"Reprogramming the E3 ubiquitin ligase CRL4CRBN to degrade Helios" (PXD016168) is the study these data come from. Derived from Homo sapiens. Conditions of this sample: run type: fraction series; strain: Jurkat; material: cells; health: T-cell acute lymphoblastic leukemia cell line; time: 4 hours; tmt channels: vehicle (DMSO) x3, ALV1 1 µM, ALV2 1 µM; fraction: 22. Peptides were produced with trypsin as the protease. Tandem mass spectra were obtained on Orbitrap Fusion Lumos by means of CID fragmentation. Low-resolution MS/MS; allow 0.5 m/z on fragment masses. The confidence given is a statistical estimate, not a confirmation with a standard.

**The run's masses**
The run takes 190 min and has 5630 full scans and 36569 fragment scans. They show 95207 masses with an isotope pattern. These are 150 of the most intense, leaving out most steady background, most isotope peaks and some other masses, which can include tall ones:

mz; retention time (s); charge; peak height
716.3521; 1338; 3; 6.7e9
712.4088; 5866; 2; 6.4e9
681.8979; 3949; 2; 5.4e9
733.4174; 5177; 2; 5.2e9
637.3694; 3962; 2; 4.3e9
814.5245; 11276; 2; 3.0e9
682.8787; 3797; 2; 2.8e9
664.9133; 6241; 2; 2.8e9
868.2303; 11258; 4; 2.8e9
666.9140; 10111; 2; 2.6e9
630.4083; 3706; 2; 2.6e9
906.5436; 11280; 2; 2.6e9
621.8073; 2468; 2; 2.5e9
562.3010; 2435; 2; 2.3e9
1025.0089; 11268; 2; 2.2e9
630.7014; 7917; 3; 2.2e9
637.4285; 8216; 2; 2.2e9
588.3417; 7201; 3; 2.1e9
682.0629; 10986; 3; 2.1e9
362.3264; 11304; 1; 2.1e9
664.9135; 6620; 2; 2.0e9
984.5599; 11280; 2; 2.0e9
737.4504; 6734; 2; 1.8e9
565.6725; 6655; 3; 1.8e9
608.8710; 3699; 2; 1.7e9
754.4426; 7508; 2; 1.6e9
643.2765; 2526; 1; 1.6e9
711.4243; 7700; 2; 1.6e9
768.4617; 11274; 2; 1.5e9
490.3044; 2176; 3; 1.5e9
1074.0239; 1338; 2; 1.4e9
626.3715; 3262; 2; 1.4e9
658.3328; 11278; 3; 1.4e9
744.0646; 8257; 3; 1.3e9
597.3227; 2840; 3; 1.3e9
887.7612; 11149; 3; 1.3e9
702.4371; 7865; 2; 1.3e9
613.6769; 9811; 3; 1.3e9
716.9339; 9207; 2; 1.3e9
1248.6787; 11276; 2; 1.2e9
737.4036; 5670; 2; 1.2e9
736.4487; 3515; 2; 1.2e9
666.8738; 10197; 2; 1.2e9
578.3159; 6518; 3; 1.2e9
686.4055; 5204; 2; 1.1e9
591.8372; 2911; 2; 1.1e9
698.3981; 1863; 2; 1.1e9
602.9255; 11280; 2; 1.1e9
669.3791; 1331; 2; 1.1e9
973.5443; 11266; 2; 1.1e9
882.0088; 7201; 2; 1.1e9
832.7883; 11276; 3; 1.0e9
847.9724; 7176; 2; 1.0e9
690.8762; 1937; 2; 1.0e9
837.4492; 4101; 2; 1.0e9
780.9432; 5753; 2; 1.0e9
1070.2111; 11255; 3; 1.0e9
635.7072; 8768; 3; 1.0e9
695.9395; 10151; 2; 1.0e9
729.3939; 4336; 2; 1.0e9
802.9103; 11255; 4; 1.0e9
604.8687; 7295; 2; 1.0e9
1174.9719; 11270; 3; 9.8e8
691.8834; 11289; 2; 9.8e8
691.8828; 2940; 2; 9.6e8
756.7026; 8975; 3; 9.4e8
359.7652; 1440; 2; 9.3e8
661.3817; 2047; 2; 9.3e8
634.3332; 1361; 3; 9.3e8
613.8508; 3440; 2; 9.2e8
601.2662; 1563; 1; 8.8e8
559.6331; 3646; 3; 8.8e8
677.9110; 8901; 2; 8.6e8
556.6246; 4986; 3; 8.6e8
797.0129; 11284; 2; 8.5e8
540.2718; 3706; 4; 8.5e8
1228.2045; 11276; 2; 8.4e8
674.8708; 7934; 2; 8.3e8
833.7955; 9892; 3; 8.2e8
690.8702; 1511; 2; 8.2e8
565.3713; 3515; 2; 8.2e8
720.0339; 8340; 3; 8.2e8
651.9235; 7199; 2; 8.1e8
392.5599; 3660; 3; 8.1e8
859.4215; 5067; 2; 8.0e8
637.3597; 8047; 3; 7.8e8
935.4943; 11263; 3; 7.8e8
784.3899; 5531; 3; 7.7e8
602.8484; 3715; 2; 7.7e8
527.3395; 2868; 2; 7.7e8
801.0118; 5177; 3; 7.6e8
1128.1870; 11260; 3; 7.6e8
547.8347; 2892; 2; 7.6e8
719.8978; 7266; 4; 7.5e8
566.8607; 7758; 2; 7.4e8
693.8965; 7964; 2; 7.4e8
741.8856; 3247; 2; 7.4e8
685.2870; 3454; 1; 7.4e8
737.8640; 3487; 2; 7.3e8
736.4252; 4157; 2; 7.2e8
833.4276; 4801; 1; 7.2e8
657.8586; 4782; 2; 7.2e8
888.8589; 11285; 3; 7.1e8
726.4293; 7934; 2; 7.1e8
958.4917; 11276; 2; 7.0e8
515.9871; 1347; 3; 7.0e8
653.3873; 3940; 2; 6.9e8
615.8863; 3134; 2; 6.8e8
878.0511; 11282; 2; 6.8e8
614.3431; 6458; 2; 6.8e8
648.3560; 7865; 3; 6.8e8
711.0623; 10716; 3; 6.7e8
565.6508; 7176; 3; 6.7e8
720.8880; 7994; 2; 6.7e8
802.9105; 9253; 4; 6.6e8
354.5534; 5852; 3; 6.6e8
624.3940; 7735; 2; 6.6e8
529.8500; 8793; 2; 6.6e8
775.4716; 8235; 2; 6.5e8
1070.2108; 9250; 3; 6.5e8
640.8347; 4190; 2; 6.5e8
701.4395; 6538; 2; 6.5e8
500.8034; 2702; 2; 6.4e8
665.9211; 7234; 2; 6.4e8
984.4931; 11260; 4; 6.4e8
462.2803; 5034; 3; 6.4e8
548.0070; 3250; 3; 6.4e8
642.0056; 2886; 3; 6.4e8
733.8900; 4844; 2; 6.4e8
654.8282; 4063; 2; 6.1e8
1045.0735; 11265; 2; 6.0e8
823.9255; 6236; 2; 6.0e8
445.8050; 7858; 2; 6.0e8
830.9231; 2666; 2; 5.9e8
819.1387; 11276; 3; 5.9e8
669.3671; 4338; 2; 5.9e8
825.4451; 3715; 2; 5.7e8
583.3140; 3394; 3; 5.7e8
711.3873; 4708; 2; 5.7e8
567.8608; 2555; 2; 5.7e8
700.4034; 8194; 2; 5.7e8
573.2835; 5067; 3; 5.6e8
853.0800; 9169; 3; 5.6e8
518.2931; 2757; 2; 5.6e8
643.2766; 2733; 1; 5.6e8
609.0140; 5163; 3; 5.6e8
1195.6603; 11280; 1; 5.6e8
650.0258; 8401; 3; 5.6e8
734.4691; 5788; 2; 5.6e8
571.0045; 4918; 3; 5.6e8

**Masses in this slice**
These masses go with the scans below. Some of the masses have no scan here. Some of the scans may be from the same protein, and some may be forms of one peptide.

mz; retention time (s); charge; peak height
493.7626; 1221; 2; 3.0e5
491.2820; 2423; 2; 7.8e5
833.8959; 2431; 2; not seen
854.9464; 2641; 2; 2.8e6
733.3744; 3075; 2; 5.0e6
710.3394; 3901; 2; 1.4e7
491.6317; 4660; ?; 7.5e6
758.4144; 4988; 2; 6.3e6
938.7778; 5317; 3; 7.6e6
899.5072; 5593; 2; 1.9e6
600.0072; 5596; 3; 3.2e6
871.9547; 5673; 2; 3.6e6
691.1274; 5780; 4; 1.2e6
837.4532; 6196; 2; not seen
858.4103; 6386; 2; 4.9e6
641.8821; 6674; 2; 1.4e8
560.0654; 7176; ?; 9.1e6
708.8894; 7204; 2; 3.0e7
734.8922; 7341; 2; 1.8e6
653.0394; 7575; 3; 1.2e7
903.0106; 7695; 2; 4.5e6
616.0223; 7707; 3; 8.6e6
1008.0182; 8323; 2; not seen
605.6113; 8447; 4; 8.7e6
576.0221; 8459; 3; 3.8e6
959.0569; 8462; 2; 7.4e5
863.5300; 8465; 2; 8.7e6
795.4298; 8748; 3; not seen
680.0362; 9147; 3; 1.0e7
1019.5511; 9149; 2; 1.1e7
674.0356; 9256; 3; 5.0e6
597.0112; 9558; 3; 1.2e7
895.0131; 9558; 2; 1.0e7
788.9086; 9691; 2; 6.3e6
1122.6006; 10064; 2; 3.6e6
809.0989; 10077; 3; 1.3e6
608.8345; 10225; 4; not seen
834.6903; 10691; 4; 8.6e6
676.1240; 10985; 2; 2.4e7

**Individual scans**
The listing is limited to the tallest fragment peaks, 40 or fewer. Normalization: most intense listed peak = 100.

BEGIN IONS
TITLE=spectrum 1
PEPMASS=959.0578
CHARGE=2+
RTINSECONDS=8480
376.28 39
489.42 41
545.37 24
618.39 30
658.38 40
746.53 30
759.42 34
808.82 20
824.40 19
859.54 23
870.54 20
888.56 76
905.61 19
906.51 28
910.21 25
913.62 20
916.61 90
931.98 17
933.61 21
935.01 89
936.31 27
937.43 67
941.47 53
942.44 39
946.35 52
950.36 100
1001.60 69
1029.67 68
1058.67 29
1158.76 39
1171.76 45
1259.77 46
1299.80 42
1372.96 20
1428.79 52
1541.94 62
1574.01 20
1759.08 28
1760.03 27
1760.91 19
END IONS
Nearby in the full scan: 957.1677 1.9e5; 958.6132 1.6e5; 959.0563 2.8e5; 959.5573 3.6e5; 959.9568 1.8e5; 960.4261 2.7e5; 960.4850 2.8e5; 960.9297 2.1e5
Leading candidate: (tmt)-NSNLTELGLQEIK(tmt)
Posterior probability: 0.99
Close rivals: none
Protein: Inactive histone-lysine N-methyltransferase 2E (KMT2E, Q8IZD2)
Matched peaks: {"y1": 376.28, "y2": 489.42, "y3": 618.39, "y4": 746.53, "y5": 859.54, "y6": 916.61, "y7": 1029.67, "y8": 1158.76, "y9": 1259.77, "y10": 1372.96, "y12": 1574.01, "b3": 545.37, "b4": 658.38, "b5": 759.42, "b6": 888.56, "b7": 1001.60, "b8": 1058.67, "b9": 1171.76, "b10": 1299.80, "b11": 1428.79, "b12": 1541.94, "b6-H2O": 870.54, "precursor-H2O++": 950.36}

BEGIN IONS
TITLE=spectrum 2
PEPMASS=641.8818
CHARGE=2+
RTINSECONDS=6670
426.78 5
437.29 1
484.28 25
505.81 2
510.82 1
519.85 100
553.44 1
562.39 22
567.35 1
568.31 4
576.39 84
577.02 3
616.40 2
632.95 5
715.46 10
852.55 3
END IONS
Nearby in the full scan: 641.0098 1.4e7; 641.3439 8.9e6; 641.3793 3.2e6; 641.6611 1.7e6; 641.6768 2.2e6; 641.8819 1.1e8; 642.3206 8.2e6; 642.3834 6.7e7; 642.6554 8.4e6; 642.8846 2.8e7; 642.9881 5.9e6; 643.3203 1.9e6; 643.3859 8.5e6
Leading candidate: (tmt)-TLTAVHDAIL
Posterior probability: 0.99
Close rivals: none
Protein: Small ribosomal subunit protein eS7 (RPS7, P62081)
Matched peaks: {"y5": 568.31, "b4": 616.40, "b5": 715.46, "b6": 852.55, "b6++": 426.78, "b7++": 484.28, "b8++": 519.85, "b9++": 576.39, "precursor-H2O++": 632.95}

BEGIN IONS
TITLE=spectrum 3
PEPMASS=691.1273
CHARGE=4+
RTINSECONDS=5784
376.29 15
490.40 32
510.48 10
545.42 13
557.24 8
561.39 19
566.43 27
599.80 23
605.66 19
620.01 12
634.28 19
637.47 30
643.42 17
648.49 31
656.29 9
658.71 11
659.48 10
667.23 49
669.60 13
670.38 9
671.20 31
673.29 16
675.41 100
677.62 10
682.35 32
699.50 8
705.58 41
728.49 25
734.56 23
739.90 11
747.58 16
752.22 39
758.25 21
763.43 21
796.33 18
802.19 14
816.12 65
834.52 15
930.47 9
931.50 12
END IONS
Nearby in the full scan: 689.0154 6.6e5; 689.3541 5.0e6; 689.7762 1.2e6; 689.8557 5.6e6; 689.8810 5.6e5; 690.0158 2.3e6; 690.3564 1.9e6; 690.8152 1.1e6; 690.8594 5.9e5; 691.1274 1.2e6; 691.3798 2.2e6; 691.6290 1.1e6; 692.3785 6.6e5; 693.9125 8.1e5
Leading candidate: (tmt)-TVDLGLTGN(deam)HGVVHPSLADSANK(tmt)
Posterior probability: 0.55
Close rivals: none
Protein: Complex I assembly factor ACAD9, mitochondrial (ACAD9, Q9H845), if the peptide is right
Matched peaks: {"y1": 376.29, "y2": 490.40, "y3": 561.39, "y5": 763.43, "y6": 834.52, "y9++": 566.43, "b3": 545.42, "b10++": 620.01, "b13++": 747.58, "b14++": 816.12, "b18+++": 667.23, "b19+++": 705.58, "y9-H2O++": 557.24, "y4 or b11++": 648.49}

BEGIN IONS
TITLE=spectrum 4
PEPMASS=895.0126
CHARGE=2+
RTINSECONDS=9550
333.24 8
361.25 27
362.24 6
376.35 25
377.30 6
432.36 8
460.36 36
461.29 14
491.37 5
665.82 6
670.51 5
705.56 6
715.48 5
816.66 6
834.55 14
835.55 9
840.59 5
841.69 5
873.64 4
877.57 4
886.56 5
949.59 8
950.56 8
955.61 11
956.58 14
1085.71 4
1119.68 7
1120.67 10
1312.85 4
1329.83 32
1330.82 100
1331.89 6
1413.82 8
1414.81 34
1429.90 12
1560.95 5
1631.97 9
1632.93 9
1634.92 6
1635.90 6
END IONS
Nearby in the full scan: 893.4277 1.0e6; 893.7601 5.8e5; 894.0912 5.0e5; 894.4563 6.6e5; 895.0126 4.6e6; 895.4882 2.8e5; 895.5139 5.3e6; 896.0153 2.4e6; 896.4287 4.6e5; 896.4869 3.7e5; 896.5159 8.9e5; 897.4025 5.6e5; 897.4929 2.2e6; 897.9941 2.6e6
Leading candidate: (tmt)-MVPLGIDETIDK(tmt)
Posterior probability: 0.99
Close rivals: none
Protein: Bromodomain-containing protein 1 (BRD1, O95696)
Matched peaks: {"y1": 376.35, "y2": 491.37, "y4": 705.56, "y5": 834.55, "y6": 949.59, "y8": 1119.68, "y10": 1329.83, "b1": 361.25, "b2": 460.36, "b4": 670.51, "b6": 840.59, "b7": 955.61, "b11": 1413.82, "y5-H2O": 816.66, "y10-NH3": 1312.85, "a1": 333.24, "a2": 432.36, "b1 isotope": 362.24, "y1 isotope": 377.30, "b2 isotope": 461.29, "y5 isotope": 835.55}

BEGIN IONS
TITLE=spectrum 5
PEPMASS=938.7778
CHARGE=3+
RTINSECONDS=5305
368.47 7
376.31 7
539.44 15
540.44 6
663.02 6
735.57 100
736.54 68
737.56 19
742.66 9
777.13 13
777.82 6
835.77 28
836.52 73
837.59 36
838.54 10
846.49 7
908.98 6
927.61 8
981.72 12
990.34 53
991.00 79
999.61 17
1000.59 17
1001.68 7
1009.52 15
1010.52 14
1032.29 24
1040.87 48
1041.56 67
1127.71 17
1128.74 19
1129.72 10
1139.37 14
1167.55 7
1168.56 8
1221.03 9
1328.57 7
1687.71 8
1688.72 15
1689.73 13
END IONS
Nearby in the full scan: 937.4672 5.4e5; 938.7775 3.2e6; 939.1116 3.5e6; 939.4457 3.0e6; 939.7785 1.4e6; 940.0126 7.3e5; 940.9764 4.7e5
Leading candidate: (tmt)-ENEEDYGTC(cam)SSSVQYTPVYK(tmt)
Posterior probability: 0.90
Close rivals: none
Protein: DENN domain-containing protein 1B (DENND1B, Q6P3S1)
Matched peaks: {"y1": 376.31, "y2": 539.44, "y4": 735.57, "y4++": 368.47, "y5": 836.52, "y6": 999.61, "y7": 1127.71, "b5": 846.49, "b6": 1009.52, "b8": 1167.55, "b13": 1687.71, "b15++": 990.34, "b16++": 1040.87, "b11-H2O++": 742.66, "y6-H2O or b15-NH3++": 981.72, "y2 isotope": 540.44, "y5 isotope": 837.59}

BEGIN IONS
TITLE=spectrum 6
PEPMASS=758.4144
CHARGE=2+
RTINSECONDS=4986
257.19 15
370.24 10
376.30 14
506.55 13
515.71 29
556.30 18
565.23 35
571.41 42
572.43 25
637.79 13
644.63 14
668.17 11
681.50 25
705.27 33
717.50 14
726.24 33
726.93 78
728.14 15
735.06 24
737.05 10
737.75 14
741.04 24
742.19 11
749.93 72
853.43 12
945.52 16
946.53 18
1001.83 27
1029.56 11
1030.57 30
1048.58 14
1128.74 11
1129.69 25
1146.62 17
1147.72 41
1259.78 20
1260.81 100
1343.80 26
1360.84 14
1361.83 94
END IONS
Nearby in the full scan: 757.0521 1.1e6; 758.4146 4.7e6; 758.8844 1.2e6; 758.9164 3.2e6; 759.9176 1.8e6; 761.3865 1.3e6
Leading candidate: (tmt)-LIDSSGSASVLTH
Posterior probability: 0.75
Close rivals: none
Protein: Oxysterol-binding protein-related protein 9 (OSBPL9, Q96SU4), if the peptide is right
Matched peaks: {"y2": 257.19, "y3": 370.24, "y5": 556.30, "y10": 945.52, "b3": 571.41, "b10": 1146.62, "b11": 1259.78, "b12": 1360.84, "b9-H2O": 1029.56, "b10-H2O": 1128.74, "a5": 717.50}

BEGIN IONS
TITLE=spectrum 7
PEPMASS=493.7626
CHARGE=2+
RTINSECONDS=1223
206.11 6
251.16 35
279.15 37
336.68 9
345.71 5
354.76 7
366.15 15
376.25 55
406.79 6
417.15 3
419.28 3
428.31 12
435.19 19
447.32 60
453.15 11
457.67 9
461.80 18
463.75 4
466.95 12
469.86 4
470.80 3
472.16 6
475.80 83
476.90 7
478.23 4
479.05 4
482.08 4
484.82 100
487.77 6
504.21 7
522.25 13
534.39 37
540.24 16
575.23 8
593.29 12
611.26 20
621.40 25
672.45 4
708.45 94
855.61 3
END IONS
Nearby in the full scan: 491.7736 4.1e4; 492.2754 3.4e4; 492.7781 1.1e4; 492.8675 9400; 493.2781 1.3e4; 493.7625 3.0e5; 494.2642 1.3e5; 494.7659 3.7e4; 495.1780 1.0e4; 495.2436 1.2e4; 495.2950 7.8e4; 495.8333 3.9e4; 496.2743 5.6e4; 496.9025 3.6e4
Leading candidate: MFSSSAK(tmt)
Posterior probability: 0.99
Close rivals: none
Protein: Small ribosomal subunit protein eS7 (RPS7, P62081)
Matched peaks: {"y1": 376.25, "y2": 447.32, "y3": 534.39, "y4": 621.40, "y5": 708.45, "y5++": 354.76, "y6": 855.61, "y6++": 428.31, "b2": 279.15, "b3": 366.15, "b4": 453.15, "b5": 540.24, "b6": 611.26, "y5-H2O++": 345.71, "y6-H2O++": 419.28, "b4-H2O": 435.19, "b5-H2O": 522.25, "b6-H2O": 593.29, "a2": 251.16, "precursor-H2O++": 484.82}

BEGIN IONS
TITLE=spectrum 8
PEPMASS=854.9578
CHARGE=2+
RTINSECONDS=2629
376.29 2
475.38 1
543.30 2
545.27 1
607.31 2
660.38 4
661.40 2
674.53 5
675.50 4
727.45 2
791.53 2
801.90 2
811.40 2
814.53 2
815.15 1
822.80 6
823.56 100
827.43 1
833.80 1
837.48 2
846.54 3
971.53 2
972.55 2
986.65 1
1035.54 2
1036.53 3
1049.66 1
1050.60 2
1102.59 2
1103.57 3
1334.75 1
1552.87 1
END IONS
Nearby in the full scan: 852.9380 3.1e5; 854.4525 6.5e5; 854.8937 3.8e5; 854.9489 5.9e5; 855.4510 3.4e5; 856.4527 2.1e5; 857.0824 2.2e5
Leading candidate: (tmt)-GQNMYPEGQVK(tmt)
Posterior probability: 0.40
Close rivals: none
Protein: WD repeat-containing protein 93 (WDR93, Q6P2C0), if the peptide is right
Matched peaks: {"y1": 376.29, "y2": 475.38, "b5": 823.56}

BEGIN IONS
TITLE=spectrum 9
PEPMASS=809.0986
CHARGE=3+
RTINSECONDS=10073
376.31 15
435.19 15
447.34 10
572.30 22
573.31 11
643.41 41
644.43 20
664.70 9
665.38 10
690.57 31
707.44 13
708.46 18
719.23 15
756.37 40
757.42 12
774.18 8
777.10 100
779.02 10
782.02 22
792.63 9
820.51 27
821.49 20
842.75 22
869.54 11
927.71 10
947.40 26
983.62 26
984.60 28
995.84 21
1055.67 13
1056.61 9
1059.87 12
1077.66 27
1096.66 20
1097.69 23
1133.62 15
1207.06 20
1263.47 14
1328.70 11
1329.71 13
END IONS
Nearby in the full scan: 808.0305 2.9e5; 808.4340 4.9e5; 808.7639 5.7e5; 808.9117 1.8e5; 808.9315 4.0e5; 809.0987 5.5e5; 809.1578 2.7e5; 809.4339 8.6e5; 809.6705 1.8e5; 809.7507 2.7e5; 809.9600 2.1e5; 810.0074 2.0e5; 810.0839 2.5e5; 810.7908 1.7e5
Leading candidate: no reliable match

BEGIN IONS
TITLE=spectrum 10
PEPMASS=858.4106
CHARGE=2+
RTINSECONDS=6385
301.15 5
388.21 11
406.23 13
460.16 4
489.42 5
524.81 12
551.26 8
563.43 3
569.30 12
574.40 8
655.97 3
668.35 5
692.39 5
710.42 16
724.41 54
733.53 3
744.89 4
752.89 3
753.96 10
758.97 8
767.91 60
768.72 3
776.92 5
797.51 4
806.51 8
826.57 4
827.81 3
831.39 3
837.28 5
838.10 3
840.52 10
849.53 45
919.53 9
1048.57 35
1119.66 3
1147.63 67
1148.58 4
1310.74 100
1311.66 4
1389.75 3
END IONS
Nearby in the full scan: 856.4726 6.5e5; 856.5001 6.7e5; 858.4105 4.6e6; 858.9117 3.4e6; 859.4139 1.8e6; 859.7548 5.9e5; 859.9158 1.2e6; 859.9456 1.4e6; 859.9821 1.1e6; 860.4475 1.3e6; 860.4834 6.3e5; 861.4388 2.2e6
Leading candidate: (tmt)-FGEENIEVYHSY
Posterior probability: 0.99
Close rivals: none
Protein: Thioredoxin reductase 1, cytoplasmic (TXNRD1, Q16881)
Matched peaks: {"y3": 406.23, "y4": 569.30, "y5": 668.35, "y6": 797.51, "b3": 563.43, "b4": 692.39, "b5": 806.51, "b6": 919.53, "b7": 1048.57, "b8": 1147.63, "b9": 1310.74, "b10++": 724.41, "b11++": 767.91, "y3-H2O": 388.21, "y4-H2O": 551.26, "b11-H2O++": 758.97, "a8": 1119.66, "precursor-H2O++": 849.53, "b8 isotope": 1148.58, "b9 isotope": 1311.66}

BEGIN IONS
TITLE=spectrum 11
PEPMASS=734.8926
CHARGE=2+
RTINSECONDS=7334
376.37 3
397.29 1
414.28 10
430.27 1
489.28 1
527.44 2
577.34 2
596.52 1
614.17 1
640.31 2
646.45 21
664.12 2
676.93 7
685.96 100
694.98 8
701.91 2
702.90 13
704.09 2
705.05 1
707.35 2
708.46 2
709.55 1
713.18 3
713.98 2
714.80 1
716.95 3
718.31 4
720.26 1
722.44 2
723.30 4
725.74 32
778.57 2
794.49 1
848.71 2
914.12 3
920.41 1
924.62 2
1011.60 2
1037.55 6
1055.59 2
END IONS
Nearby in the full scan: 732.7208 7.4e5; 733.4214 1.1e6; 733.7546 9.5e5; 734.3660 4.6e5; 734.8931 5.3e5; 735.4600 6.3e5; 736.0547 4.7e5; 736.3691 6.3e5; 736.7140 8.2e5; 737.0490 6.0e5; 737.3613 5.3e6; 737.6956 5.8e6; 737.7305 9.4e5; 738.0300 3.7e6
Leading candidate: (tmt)-TVFS(ph)PTLPAAR
Posterior probability: 0.98
Close rivals: none
Protein: Zinc finger CCCH-type antiviral protein 1 (ZC3HAV1, Q7Z2W4)
Matched peaks: {"y4": 414.28, "b7": 1055.59, "y7-H2O": 707.35, "y8-H3PO4": 794.49, "b4-H3PO4": 646.45, "b7-H2O": 1037.55, "precursor-H3PO4++": 685.96}

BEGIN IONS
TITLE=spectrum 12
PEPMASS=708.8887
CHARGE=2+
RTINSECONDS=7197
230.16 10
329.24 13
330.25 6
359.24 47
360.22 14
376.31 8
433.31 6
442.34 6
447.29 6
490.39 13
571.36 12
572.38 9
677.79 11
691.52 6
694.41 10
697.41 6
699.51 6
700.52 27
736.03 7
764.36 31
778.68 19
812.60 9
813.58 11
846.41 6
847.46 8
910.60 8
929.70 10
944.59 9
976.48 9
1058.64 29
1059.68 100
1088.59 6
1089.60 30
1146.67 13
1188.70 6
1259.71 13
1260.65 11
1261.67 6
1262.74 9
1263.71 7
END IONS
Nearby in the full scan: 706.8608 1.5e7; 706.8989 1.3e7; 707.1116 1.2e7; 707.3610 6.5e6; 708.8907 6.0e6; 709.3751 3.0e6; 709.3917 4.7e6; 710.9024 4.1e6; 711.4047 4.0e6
Leading candidate: (tmt)-VLEQIMDSPR
Posterior probability: 0.99
Close rivals: none
Protein: RPA-related protein RADX (RADX, Q6NSI4)
Matched peaks: {"y3": 359.24, "y7": 846.41, "y9": 1088.59, "b1": 329.24, "b2": 442.34, "b3": 571.36, "b4": 699.51, "b5": 812.60, "b7": 1058.64, "y3 isotope": 360.22}

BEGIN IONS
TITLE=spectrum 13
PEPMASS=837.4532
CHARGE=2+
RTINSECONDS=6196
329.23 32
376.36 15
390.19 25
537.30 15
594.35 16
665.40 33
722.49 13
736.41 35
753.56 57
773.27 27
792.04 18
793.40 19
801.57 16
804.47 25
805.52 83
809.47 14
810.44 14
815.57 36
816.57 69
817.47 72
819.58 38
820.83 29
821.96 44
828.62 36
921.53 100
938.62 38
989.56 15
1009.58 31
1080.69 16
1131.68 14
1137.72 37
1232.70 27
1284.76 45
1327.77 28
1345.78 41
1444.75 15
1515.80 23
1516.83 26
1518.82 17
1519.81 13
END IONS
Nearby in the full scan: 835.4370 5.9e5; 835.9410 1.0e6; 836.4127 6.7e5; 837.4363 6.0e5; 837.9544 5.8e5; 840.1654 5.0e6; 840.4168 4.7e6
Leading candidate: (tmt)-C(cam)FGAAGQPLTIPGR
Posterior probability: 0.99
Close rivals: none
Protein: Pleckstrin homology domain-containing family F member 2 (PLEKHF2, Q9H8W4)
Matched peaks: {"y3": 329.23, "y7": 753.56, "y9": 938.62, "y10": 1009.58, "y11": 1080.69, "y12": 1137.72, "y13": 1284.76, "b1": 390.19, "b2": 537.30, "b3": 594.35, "b4": 665.40, "b5": 736.41, "b6": 793.40, "b7": 921.53, "b9": 1131.68, "b10": 1232.70, "b11": 1345.78, "b11-H2O": 1327.77, "precursor-H2O++": 828.62}

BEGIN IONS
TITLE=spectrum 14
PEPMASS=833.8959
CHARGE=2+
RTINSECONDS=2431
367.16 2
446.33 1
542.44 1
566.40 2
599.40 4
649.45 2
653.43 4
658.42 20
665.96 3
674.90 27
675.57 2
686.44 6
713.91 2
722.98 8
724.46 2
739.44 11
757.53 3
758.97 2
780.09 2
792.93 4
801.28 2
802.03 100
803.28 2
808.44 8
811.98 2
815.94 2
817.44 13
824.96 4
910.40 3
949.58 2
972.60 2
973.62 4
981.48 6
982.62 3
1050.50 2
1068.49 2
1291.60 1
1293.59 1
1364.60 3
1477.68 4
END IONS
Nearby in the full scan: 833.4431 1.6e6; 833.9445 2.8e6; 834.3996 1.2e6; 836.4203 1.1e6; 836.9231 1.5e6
Leading candidate: none found

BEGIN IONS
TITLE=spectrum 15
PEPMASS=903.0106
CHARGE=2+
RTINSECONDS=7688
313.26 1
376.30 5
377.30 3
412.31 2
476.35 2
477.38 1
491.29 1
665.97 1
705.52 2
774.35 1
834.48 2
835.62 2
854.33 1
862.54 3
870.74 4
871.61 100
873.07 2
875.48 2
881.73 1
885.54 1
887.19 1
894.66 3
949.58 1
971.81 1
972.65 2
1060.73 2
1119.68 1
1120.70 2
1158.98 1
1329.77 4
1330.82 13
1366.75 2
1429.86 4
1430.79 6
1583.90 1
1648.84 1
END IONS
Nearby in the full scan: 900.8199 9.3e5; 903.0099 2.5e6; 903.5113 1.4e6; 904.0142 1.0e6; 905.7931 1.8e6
Against scan 4, the neutral mass is about 16.00 Da heavier. Recurring here: that scan's y1, y4, y5 and y10. Moved by the same mass: scan 4's b1 to 377.30, b2 to 476.35, b11 to 1429.86.
Leading candidate: (tmt)-M(ox)VPLGIDETIDK(tmt)
Posterior probability: 0.90
Close rivals: none
Protein: Bromodomain-containing protein 1 (BRD1, O95696)
Matched peaks: {"y1": 376.30, "y4": 705.52, "y5": 834.48, "y10": 1329.77, "b1": 377.30, "b2": 476.35, "b11": 1429.86}

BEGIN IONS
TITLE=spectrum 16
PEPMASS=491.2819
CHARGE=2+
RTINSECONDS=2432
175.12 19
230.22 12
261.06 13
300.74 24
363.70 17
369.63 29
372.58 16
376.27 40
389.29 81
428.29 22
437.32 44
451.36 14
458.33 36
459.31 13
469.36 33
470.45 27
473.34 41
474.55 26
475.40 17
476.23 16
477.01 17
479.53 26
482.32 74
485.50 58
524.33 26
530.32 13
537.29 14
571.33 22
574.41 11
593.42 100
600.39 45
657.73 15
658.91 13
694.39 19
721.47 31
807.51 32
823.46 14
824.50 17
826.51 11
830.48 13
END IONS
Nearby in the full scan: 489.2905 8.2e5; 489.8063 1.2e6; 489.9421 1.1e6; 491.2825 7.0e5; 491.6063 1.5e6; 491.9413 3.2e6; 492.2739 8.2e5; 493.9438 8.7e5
Leading candidate: no confident match

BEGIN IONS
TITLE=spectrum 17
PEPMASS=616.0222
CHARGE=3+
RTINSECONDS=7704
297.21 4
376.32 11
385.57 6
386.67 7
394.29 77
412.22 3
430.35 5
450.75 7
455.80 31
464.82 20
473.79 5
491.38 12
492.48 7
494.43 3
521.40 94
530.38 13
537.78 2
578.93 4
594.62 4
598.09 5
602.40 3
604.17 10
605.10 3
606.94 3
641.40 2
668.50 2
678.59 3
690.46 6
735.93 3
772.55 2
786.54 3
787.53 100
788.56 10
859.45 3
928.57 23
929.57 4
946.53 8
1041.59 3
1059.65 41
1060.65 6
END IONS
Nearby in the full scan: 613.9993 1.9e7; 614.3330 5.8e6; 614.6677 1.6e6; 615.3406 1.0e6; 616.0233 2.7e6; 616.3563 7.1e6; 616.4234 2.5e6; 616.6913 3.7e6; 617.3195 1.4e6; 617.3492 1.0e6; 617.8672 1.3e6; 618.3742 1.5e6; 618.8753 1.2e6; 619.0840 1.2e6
Leading candidate: (tmt)-ALINMSSLPAQDK(tmt)
Posterior probability: 0.99
Close rivals: none
Protein: Nuclear cap-binding protein subunit 3 (NCBP3, Q53F19)
Matched peaks: {"y1": 376.32, "y2": 491.38, "y4": 690.46, "y5": 787.53, "y5++": 394.29, "y6++": 450.75, "y7++": 494.43, "y8++": 537.78, "b4": 641.40, "b5": 772.55, "b6": 859.45, "b6++": 430.35, "b7": 946.53, "b7++": 473.79, "b8": 1059.65, "b8++": 530.38, "b9++": 578.93, "b11++": 678.59, "b12++": 735.93, "y3-NH3": 602.40, "b7-H2O": 928.57, "b7-H2O++": 464.82, "b8-H2O++": 521.40, "y5 isotope": 788.56, "b8 isotope": 1060.65}

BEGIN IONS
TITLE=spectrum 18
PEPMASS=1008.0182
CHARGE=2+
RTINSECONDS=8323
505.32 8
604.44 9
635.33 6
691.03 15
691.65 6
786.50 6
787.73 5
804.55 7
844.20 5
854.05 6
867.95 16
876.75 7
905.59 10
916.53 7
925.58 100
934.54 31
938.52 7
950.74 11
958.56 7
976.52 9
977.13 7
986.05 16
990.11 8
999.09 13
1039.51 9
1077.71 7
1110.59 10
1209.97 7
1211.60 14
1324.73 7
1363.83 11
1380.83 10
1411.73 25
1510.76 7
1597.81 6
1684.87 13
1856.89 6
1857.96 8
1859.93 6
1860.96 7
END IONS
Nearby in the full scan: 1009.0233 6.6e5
Leading candidate: (tmt)-TSSVSLTATFRPQEDF
Posterior probability: 0.99
Close rivals: none
Protein: Zinc finger CCCH-type antiviral protein 1 (ZC3HAV1, Q7Z2W4)
Matched peaks: {"y5": 635.33, "y7": 938.52, "y8": 1039.51, "y9": 1110.59, "y10": 1211.60, "y11": 1324.73, "y12": 1411.73, "y13": 1510.76, "y14": 1597.81, "y15": 1684.87, "b3": 505.32, "b4": 604.44, "b6": 804.55, "b7": 905.59, "b8": 976.52, "b9": 1077.71, "b11": 1380.83, "b11++": 691.03, "b14++": 867.95, "b15++": 925.58, "b6-H2O": 786.50, "b8-H2O": 958.56, "b11-NH3": 1363.83, "precursor-H2O++": 999.09}

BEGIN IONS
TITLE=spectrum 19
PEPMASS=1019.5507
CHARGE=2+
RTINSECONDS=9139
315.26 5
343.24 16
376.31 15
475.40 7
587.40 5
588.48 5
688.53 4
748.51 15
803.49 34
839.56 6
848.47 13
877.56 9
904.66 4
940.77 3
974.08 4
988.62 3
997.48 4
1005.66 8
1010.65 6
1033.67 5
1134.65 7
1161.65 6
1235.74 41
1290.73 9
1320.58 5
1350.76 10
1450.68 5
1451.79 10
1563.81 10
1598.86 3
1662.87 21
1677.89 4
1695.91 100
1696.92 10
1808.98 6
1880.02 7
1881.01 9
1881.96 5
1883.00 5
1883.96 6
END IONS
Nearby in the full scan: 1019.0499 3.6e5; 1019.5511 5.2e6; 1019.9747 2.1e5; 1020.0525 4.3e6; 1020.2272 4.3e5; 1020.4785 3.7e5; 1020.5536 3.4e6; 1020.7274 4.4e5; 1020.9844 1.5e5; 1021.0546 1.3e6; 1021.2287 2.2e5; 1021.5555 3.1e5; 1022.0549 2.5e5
Leading candidate: (tmt)-LPFTDTEQEC(cam)LVK(tmt)
Posterior probability: 0.99
Close rivals: none
Protein: Protein ELYS (AHCTF1, Q8WYP5)
Matched peaks: {"y1": 376.31, "y2": 475.40, "y3": 588.48, "y4": 748.51, "y5": 877.56, "y6": 1005.66, "y7": 1134.65, "y8": 1235.74, "y9": 1350.76, "y10": 1451.79, "y11": 1598.86, "y12": 1695.91, "y12++": 848.47, "b1": 343.24, "b3": 587.40, "b4": 688.53, "b5": 803.49, "b6": 904.66, "b7": 1033.67, "b8": 1161.65, "b9": 1290.73, "b10": 1450.68, "b11": 1563.81, "b12": 1662.87, "y6-NH3": 988.62, "y12-H2O": 1677.89, "y12-H2O++": 839.56, "a1": 315.26, "precursor-H2O++": 1010.65, "y12 isotope": 1696.92}

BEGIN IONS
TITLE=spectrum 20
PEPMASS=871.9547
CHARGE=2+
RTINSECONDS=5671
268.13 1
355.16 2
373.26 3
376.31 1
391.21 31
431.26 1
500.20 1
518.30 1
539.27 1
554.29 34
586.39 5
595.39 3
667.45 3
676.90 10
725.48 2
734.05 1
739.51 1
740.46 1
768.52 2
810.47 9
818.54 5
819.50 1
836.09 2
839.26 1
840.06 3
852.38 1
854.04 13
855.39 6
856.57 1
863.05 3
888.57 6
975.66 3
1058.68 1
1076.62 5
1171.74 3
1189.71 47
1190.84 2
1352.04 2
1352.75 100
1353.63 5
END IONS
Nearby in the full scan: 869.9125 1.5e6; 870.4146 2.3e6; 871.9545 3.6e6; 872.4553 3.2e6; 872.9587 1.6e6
Leading candidate: (tmt)-QQSTTLSTLYPSTS
Posterior probability: 0.90
Close rivals: none
Protein: Signal transducing adapter molecule 1 (STAM, Q92783)
Matched peaks: {"y4": 391.21, "y5": 554.29, "y6": 667.45, "y7": 768.52, "y8": 855.39, "b6": 888.57, "b7": 975.66, "b8": 1076.62, "b9": 1189.71, "b10": 1352.75, "y4-H2O": 373.26, "b9-H2O": 1171.74, "precursor-H2O++": 863.05, "y8 isotope": 856.57, "b9 isotope": 1190.84, "b10 isotope": 1353.63}

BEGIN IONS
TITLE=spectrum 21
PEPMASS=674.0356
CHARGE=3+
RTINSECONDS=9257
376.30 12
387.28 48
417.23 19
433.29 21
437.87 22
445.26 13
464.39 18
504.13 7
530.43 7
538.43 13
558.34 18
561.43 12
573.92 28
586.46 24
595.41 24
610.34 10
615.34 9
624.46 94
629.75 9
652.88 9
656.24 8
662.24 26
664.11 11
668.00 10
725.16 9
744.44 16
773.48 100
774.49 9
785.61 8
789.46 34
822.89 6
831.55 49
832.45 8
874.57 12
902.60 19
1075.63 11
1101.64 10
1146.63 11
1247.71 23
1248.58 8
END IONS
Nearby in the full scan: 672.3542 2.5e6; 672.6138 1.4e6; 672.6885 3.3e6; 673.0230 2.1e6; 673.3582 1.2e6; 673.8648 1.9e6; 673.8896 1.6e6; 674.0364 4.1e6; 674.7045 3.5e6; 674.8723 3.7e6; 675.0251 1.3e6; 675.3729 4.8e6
Leading candidate: (tmt)-GEK(tmt)GDEGSQGSPGK(tmt)
Posterior probability: 0.98
Close rivals: none
Protein: Collagen alpha-6(VI) chain (COL6A6, A6NMZ7)
Matched peaks: {"y1": 376.30, "y2": 433.29, "y3": 530.43, "y7++": 445.26, "y9": 1075.63, "y9++": 538.43, "y11": 1247.71, "y11++": 624.46, "b3": 773.48, "b3++": 387.28, "b13++": 822.89, "y11-H2O++": 615.34, "b12-H2O++": 785.61, "b3 isotope": 774.49, "y11 isotope": 1248.58}

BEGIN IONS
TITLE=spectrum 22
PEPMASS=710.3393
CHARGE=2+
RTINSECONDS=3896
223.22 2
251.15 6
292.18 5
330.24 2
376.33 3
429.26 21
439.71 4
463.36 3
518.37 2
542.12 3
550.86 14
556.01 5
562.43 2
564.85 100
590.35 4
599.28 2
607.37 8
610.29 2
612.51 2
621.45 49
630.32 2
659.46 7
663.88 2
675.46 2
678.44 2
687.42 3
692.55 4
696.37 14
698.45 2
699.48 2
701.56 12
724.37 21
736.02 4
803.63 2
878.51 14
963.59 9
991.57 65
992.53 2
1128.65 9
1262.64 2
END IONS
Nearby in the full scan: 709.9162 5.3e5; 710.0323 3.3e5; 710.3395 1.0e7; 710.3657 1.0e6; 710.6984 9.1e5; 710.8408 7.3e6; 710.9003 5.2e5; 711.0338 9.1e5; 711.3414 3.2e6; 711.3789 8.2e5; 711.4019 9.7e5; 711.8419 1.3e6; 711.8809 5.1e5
Leading candidate: (tmt)-GYC(cam)NPGIHLC(cam)
Posterior probability: 0.99
Close rivals: none
Protein: Zinc finger CCCH-type antiviral protein 1 (ZC3HAV1, Q7Z2W4)
Matched peaks: {"y2": 292.18, "y3": 429.26, "y5": 599.28, "y6": 696.37, "b3": 610.29, "b4": 724.37, "b6": 878.51, "b7": 991.57, "b8": 1128.65, "b8++": 564.85, "b9++": 621.45, "y6-H2O": 678.44, "a7": 963.59, "precursor-H2O++": 701.56, "b7 isotope": 992.53}

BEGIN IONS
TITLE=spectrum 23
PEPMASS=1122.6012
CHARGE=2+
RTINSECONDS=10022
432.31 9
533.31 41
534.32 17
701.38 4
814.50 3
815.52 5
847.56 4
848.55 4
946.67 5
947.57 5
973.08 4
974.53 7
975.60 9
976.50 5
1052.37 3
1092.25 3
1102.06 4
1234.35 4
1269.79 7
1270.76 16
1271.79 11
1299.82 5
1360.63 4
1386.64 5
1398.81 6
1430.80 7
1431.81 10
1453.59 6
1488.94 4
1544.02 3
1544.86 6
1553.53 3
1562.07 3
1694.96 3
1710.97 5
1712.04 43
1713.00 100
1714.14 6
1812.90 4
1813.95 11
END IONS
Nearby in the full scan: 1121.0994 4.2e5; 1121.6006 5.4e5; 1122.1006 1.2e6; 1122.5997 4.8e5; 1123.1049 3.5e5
Leading candidate: no reliable match

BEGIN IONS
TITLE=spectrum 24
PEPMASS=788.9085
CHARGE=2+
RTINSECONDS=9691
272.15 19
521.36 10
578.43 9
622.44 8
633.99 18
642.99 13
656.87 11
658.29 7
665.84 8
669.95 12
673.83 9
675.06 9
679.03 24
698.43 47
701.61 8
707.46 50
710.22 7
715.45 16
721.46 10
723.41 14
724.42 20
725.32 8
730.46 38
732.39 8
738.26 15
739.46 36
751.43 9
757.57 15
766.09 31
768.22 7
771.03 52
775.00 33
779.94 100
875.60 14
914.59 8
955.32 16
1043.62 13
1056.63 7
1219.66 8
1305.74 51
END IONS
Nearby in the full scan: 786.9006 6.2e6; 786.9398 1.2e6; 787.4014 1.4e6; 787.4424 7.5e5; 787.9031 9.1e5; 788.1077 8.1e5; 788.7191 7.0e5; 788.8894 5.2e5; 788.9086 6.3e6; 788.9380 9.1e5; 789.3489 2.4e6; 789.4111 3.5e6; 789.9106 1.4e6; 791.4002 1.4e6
Leading candidate: no peptide assigned

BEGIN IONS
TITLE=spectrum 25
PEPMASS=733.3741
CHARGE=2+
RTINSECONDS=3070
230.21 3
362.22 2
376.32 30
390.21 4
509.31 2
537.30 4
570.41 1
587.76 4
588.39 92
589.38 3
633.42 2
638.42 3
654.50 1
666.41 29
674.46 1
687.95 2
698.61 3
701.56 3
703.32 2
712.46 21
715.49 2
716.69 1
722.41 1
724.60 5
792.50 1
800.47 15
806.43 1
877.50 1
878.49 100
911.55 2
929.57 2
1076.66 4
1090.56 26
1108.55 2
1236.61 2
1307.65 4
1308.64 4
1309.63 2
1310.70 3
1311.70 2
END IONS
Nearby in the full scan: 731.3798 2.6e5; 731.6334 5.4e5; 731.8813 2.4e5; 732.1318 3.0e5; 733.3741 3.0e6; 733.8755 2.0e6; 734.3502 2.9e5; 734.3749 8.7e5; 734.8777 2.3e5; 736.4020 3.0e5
Leading candidate: (tmt)-C(cam)FEPDPDK(tmt)
Posterior probability: 0.99
Close rivals: none
Protein: Mitogen-activated protein kinase kinase kinase 5 (MAP3K5, Q99683)
Matched peaks: {"y1": 376.32, "y3": 588.39, "y5": 800.47, "y6": 929.57, "y7": 1076.66, "b1": 390.21, "b2": 537.30, "b3": 666.41, "b5": 878.49, "b7": 1090.56, "y3-H2O": 570.41, "y6-H2O": 911.55, "a1": 362.22, "a2": 509.31, "a3": 638.42, "precursor-H2O++": 724.60, "y3 isotope": 589.38}

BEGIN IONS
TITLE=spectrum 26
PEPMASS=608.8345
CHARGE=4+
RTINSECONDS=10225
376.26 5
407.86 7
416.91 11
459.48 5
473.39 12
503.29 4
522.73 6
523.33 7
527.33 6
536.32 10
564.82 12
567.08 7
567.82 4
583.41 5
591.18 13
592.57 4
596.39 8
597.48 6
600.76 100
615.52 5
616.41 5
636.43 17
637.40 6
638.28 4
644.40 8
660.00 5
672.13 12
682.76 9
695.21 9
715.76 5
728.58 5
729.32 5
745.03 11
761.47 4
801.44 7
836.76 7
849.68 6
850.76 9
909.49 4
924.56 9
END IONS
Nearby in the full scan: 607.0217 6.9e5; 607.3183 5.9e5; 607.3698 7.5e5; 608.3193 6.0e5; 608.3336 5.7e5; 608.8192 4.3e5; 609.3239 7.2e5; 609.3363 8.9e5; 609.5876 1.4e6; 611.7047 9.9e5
Leading candidate: (tmt)-C(cam)HFSALVANIIQNVPVHQR
Posterior probability: 0.99
Close rivals: none
Protein: Protein furry homolog-like (FRYL, O94915)
Matched peaks: {"y5": 636.43, "y12++": 695.21, "y15++": 836.76, "b2": 527.33, "b4": 761.47, "b5++": 416.91, "b6++": 473.39, "b9++": 615.52, "b10++": 672.13, "b11++": 728.58, "y5 isotope": 637.40}

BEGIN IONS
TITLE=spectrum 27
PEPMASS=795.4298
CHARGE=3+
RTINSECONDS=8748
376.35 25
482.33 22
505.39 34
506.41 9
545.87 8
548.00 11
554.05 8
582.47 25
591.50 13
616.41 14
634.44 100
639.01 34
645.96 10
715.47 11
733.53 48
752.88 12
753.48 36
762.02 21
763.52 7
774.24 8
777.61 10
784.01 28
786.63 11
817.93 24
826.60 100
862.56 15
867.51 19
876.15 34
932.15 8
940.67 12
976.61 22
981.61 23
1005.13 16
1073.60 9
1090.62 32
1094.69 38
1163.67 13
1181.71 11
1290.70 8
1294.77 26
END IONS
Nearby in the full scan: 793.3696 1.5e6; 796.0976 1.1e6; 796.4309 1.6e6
Leading candidate: (tmt)-IYQPSYLSINNEVEEK(tmt)
Posterior probability: 0.99
Close rivals: none
Protein: Mitogen-activated protein kinase kinase kinase 5 (MAP3K5, Q99683)
Matched peaks: {"y1": 376.35, "y2": 505.39, "y4": 733.53, "y5": 862.56, "y6": 976.61, "y7": 1090.62, "y7++": 545.87, "y9": 1290.70, "y9++": 645.96, "y11++": 784.01, "b6": 981.61, "b7": 1094.69, "b7++": 548.00, "b8": 1181.71, "b8++": 591.50, "b9": 1294.77, "b11++": 762.02, "b12++": 826.60, "b14++": 940.67, "b15++": 1005.13, "y4-H2O": 715.47, "y7-NH3": 1073.60, "b8-H2O": 1163.67, "b8-H2O++": 582.47, "b9-H2O++": 639.01, "b11-H2O++": 752.88, "b3-H2O or y3-H2O": 616.41, "y3 or b3": 634.44, "y13++ or b13++": 876.15}

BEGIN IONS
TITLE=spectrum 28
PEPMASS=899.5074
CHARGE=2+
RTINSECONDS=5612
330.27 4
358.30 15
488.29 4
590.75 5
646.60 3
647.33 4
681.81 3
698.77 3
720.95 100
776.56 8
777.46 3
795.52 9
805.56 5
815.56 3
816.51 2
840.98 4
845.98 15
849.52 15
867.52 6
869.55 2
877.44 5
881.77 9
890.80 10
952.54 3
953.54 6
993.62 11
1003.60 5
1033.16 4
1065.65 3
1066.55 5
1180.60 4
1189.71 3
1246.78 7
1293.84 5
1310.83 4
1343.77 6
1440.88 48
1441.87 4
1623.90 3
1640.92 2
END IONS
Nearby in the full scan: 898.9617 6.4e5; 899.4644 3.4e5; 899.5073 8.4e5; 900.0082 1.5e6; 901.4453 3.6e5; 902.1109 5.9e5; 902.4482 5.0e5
Leading candidate: (tmt)-QPPGPVPTPPLPSER
Posterior probability: 0.99
Close rivals: none
Protein: ARF GTPase-activating protein GIT1 (GIT1, Q9Y2X7)
Matched peaks: {"y4": 488.29, "y7": 795.52, "y9": 993.62, "y11": 1189.71, "y12": 1246.78, "y13": 1343.77, "y14": 1440.88, "y14++": 720.95, "b1": 358.30, "b6": 805.56, "b8": 1003.60, "b11": 1310.83, "b14": 1623.90, "b10-NH3": 1180.60, "b11-NH3": 1293.84, "a1": 330.27, "precursor-H2O++": 890.80, "y14 isotope": 1441.87}

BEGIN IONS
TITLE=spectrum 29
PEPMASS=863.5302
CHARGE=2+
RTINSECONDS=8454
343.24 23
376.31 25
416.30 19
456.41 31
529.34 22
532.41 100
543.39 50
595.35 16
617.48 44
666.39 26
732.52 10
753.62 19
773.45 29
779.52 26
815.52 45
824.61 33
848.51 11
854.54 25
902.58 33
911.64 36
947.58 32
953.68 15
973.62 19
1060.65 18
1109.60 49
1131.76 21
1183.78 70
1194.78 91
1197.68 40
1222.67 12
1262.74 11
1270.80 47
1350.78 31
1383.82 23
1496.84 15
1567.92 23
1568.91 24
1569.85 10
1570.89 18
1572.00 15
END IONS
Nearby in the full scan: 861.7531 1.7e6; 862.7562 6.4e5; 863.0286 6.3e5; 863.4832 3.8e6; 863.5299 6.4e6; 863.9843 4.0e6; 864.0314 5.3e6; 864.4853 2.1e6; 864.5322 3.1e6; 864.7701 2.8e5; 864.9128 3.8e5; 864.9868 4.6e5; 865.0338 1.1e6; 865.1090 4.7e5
Leading candidate: (tmt)-LISPLASPADGVK(tmt)
Posterior probability: 0.99
Close rivals: none
Protein: Protein ELYS (AHCTF1, Q8WYP5)
Matched peaks: {"y1": 376.31, "y3": 532.41, "y6": 815.52, "y7": 902.58, "y8": 973.62, "y10": 1183.78, "y11": 1270.80, "y12": 1383.82, "b1": 343.24, "b2": 456.41, "b3": 543.39, "b5": 753.62, "b6": 824.61, "b7": 911.64, "b10": 1194.78, "b12": 1350.78, "precursor-H2O++": 854.54}

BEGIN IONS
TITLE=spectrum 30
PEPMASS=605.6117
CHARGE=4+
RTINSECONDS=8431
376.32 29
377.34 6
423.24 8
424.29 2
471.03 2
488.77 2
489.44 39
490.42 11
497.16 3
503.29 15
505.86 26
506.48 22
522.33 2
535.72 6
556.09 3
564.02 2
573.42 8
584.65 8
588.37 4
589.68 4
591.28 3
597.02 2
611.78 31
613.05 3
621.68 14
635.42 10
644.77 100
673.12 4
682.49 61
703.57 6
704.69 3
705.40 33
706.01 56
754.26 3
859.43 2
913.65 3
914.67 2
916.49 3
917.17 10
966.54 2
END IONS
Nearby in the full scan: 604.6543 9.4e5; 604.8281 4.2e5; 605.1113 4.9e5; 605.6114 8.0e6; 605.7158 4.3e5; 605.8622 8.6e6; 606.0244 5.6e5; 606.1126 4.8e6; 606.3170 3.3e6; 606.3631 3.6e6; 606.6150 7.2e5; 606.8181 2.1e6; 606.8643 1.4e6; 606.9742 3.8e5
Leading candidate: (tmt)-VPGHHNGVTIPAPPLDVLK(tmt)
Posterior probability: 0.99
Close rivals: none
Protein: Bromodomain-containing protein 1 (BRD1, O95696)
Matched peaks: {"y1": 376.32, "y2": 489.44, "y3": 588.37, "y4": 703.57, "y6": 913.65, "b10++": 621.68, "b12++": 705.40, "b13++": 754.26, "b13+++": 503.29, "b15+++": 573.42, "b16++": 916.49, "b16+++": 611.78, "b17+++": 644.77, "b18+++": 682.49, "y1 isotope": 377.34, "y2 isotope": 490.42, "y4 isotope": 704.69, "y6 isotope": 914.67}

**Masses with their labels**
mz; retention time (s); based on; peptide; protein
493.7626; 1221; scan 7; MFSSSAK(tmt); RPS7
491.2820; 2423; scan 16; unknown; -
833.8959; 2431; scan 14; unknown; -
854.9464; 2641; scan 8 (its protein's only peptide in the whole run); (tmt)-GQNMYPEGQVK(tmt) (only a guess); WDR93, if the peptide is right (rests on one peptide)
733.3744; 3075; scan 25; (tmt)-C(cam)FEPDPDK(tmt); MAP3K5
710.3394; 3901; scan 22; (tmt)-GYC(cam)NPGIHLC(cam); ZC3HAV1
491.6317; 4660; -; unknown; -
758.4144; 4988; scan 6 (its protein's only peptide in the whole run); (tmt)-LIDSSGSASVLTH (uncertain); OSBPL9, if the peptide is right (rests on one peptide)
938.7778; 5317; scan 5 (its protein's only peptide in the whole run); (tmt)-ENEEDYGTC(cam)SSSVQYTPVYK(tmt); DENND1B (rests on one peptide)
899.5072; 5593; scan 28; (tmt)-QPPGPVPTPPLPSER; GIT1
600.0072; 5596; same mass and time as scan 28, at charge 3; (tmt)-QPPGPVPTPPLPSER; GIT1
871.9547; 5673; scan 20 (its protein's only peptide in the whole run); (tmt)-QQSTTLSTLYPSTS; STAM (rests on one peptide)
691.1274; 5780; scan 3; (tmt)-TVDLGLTGN(deam)HGVVHPSLADSANK(tmt) (uncertain); ACAD9, if the peptide is right
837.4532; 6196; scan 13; (tmt)-C(cam)FGAAGQPLTIPGR; PLEKHF2
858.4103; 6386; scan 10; (tmt)-FGEENIEVYHSY; TXNRD1
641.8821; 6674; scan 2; (tmt)-TLTAVHDAIL; RPS7
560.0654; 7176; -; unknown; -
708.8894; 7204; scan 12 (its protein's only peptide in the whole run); (tmt)-VLEQIMDSPR; RADX (rests on one peptide)
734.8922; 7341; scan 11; (tmt)-TVFS(ph)PTLPAAR; ZC3HAV1
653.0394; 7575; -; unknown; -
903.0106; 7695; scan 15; (tmt)-M(ox)VPLGIDETIDK(tmt); BRD1
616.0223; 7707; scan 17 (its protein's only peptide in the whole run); (tmt)-ALINMSSLPAQDK(tmt); NCBP3 (rests on one peptide)
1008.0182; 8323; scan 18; (tmt)-TSSVSLTATFRPQEDF; ZC3HAV1
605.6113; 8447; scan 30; (tmt)-VPGHHNGVTIPAPPLDVLK(tmt); BRD1
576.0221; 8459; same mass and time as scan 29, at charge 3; (tmt)-LISPLASPADGVK(tmt); AHCTF1
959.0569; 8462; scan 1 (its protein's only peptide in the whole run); (tmt)-NSNLTELGLQEIK(tmt); KMT2E (rests on one peptide)
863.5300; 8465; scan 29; (tmt)-LISPLASPADGVK(tmt); AHCTF1
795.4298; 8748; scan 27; (tmt)-IYQPSYLSINNEVEEK(tmt); MAP3K5
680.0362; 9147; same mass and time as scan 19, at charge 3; (tmt)-LPFTDTEQEC(cam)LVK(tmt); AHCTF1
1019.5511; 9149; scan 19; (tmt)-LPFTDTEQEC(cam)LVK(tmt); AHCTF1
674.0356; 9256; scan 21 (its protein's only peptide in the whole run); (tmt)-GEK(tmt)GDEGSQGSPGK(tmt); COL6A6 (rests on one peptide)
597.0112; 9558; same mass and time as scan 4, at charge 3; (tmt)-MVPLGIDETIDK(tmt); BRD1
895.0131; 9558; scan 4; (tmt)-MVPLGIDETIDK(tmt); BRD1
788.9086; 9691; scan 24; unknown; -
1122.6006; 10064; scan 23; unknown; -
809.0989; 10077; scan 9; unknown; -
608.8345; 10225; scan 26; (tmt)-C(cam)HFSALVANIIQNVPVHQR; FRYL
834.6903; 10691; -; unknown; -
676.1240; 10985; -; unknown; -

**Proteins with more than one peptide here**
- Scans 2 and 7: 2 peptides of Small ribosomal subunit protein eS7 (RPS7, P62081). These scans cover residues 1-7 and 121-130 of its 194 residues.
- Scans 4, 15 and 30: 2 peptides of Bromodomain-containing protein 1 (BRD1, O95696). These scans cover residues 955-973 and 1006-1017 of its 1058 residues.
- Scans 11, 18 and 22: 3 peptides of Zinc finger CCCH-type antiviral protein 1 (ZC3HAV1, Q7Z2W4). These scans cover residues 375-385, 558-567 and 705-720 of its 902 residues.
- Scans 19 and 29: 2 peptides of Protein ELYS (AHCTF1, Q8WYP5). These scans cover residues 928-940 and 2220-2232 of its 2266 residues.
- Scans 25 and 27: 2 peptides of Mitogen-activated protein kinase kinase kinase 5 (MAP3K5, Q99683). These scans cover residues 569-584 and 918-925 of its 1374 residues.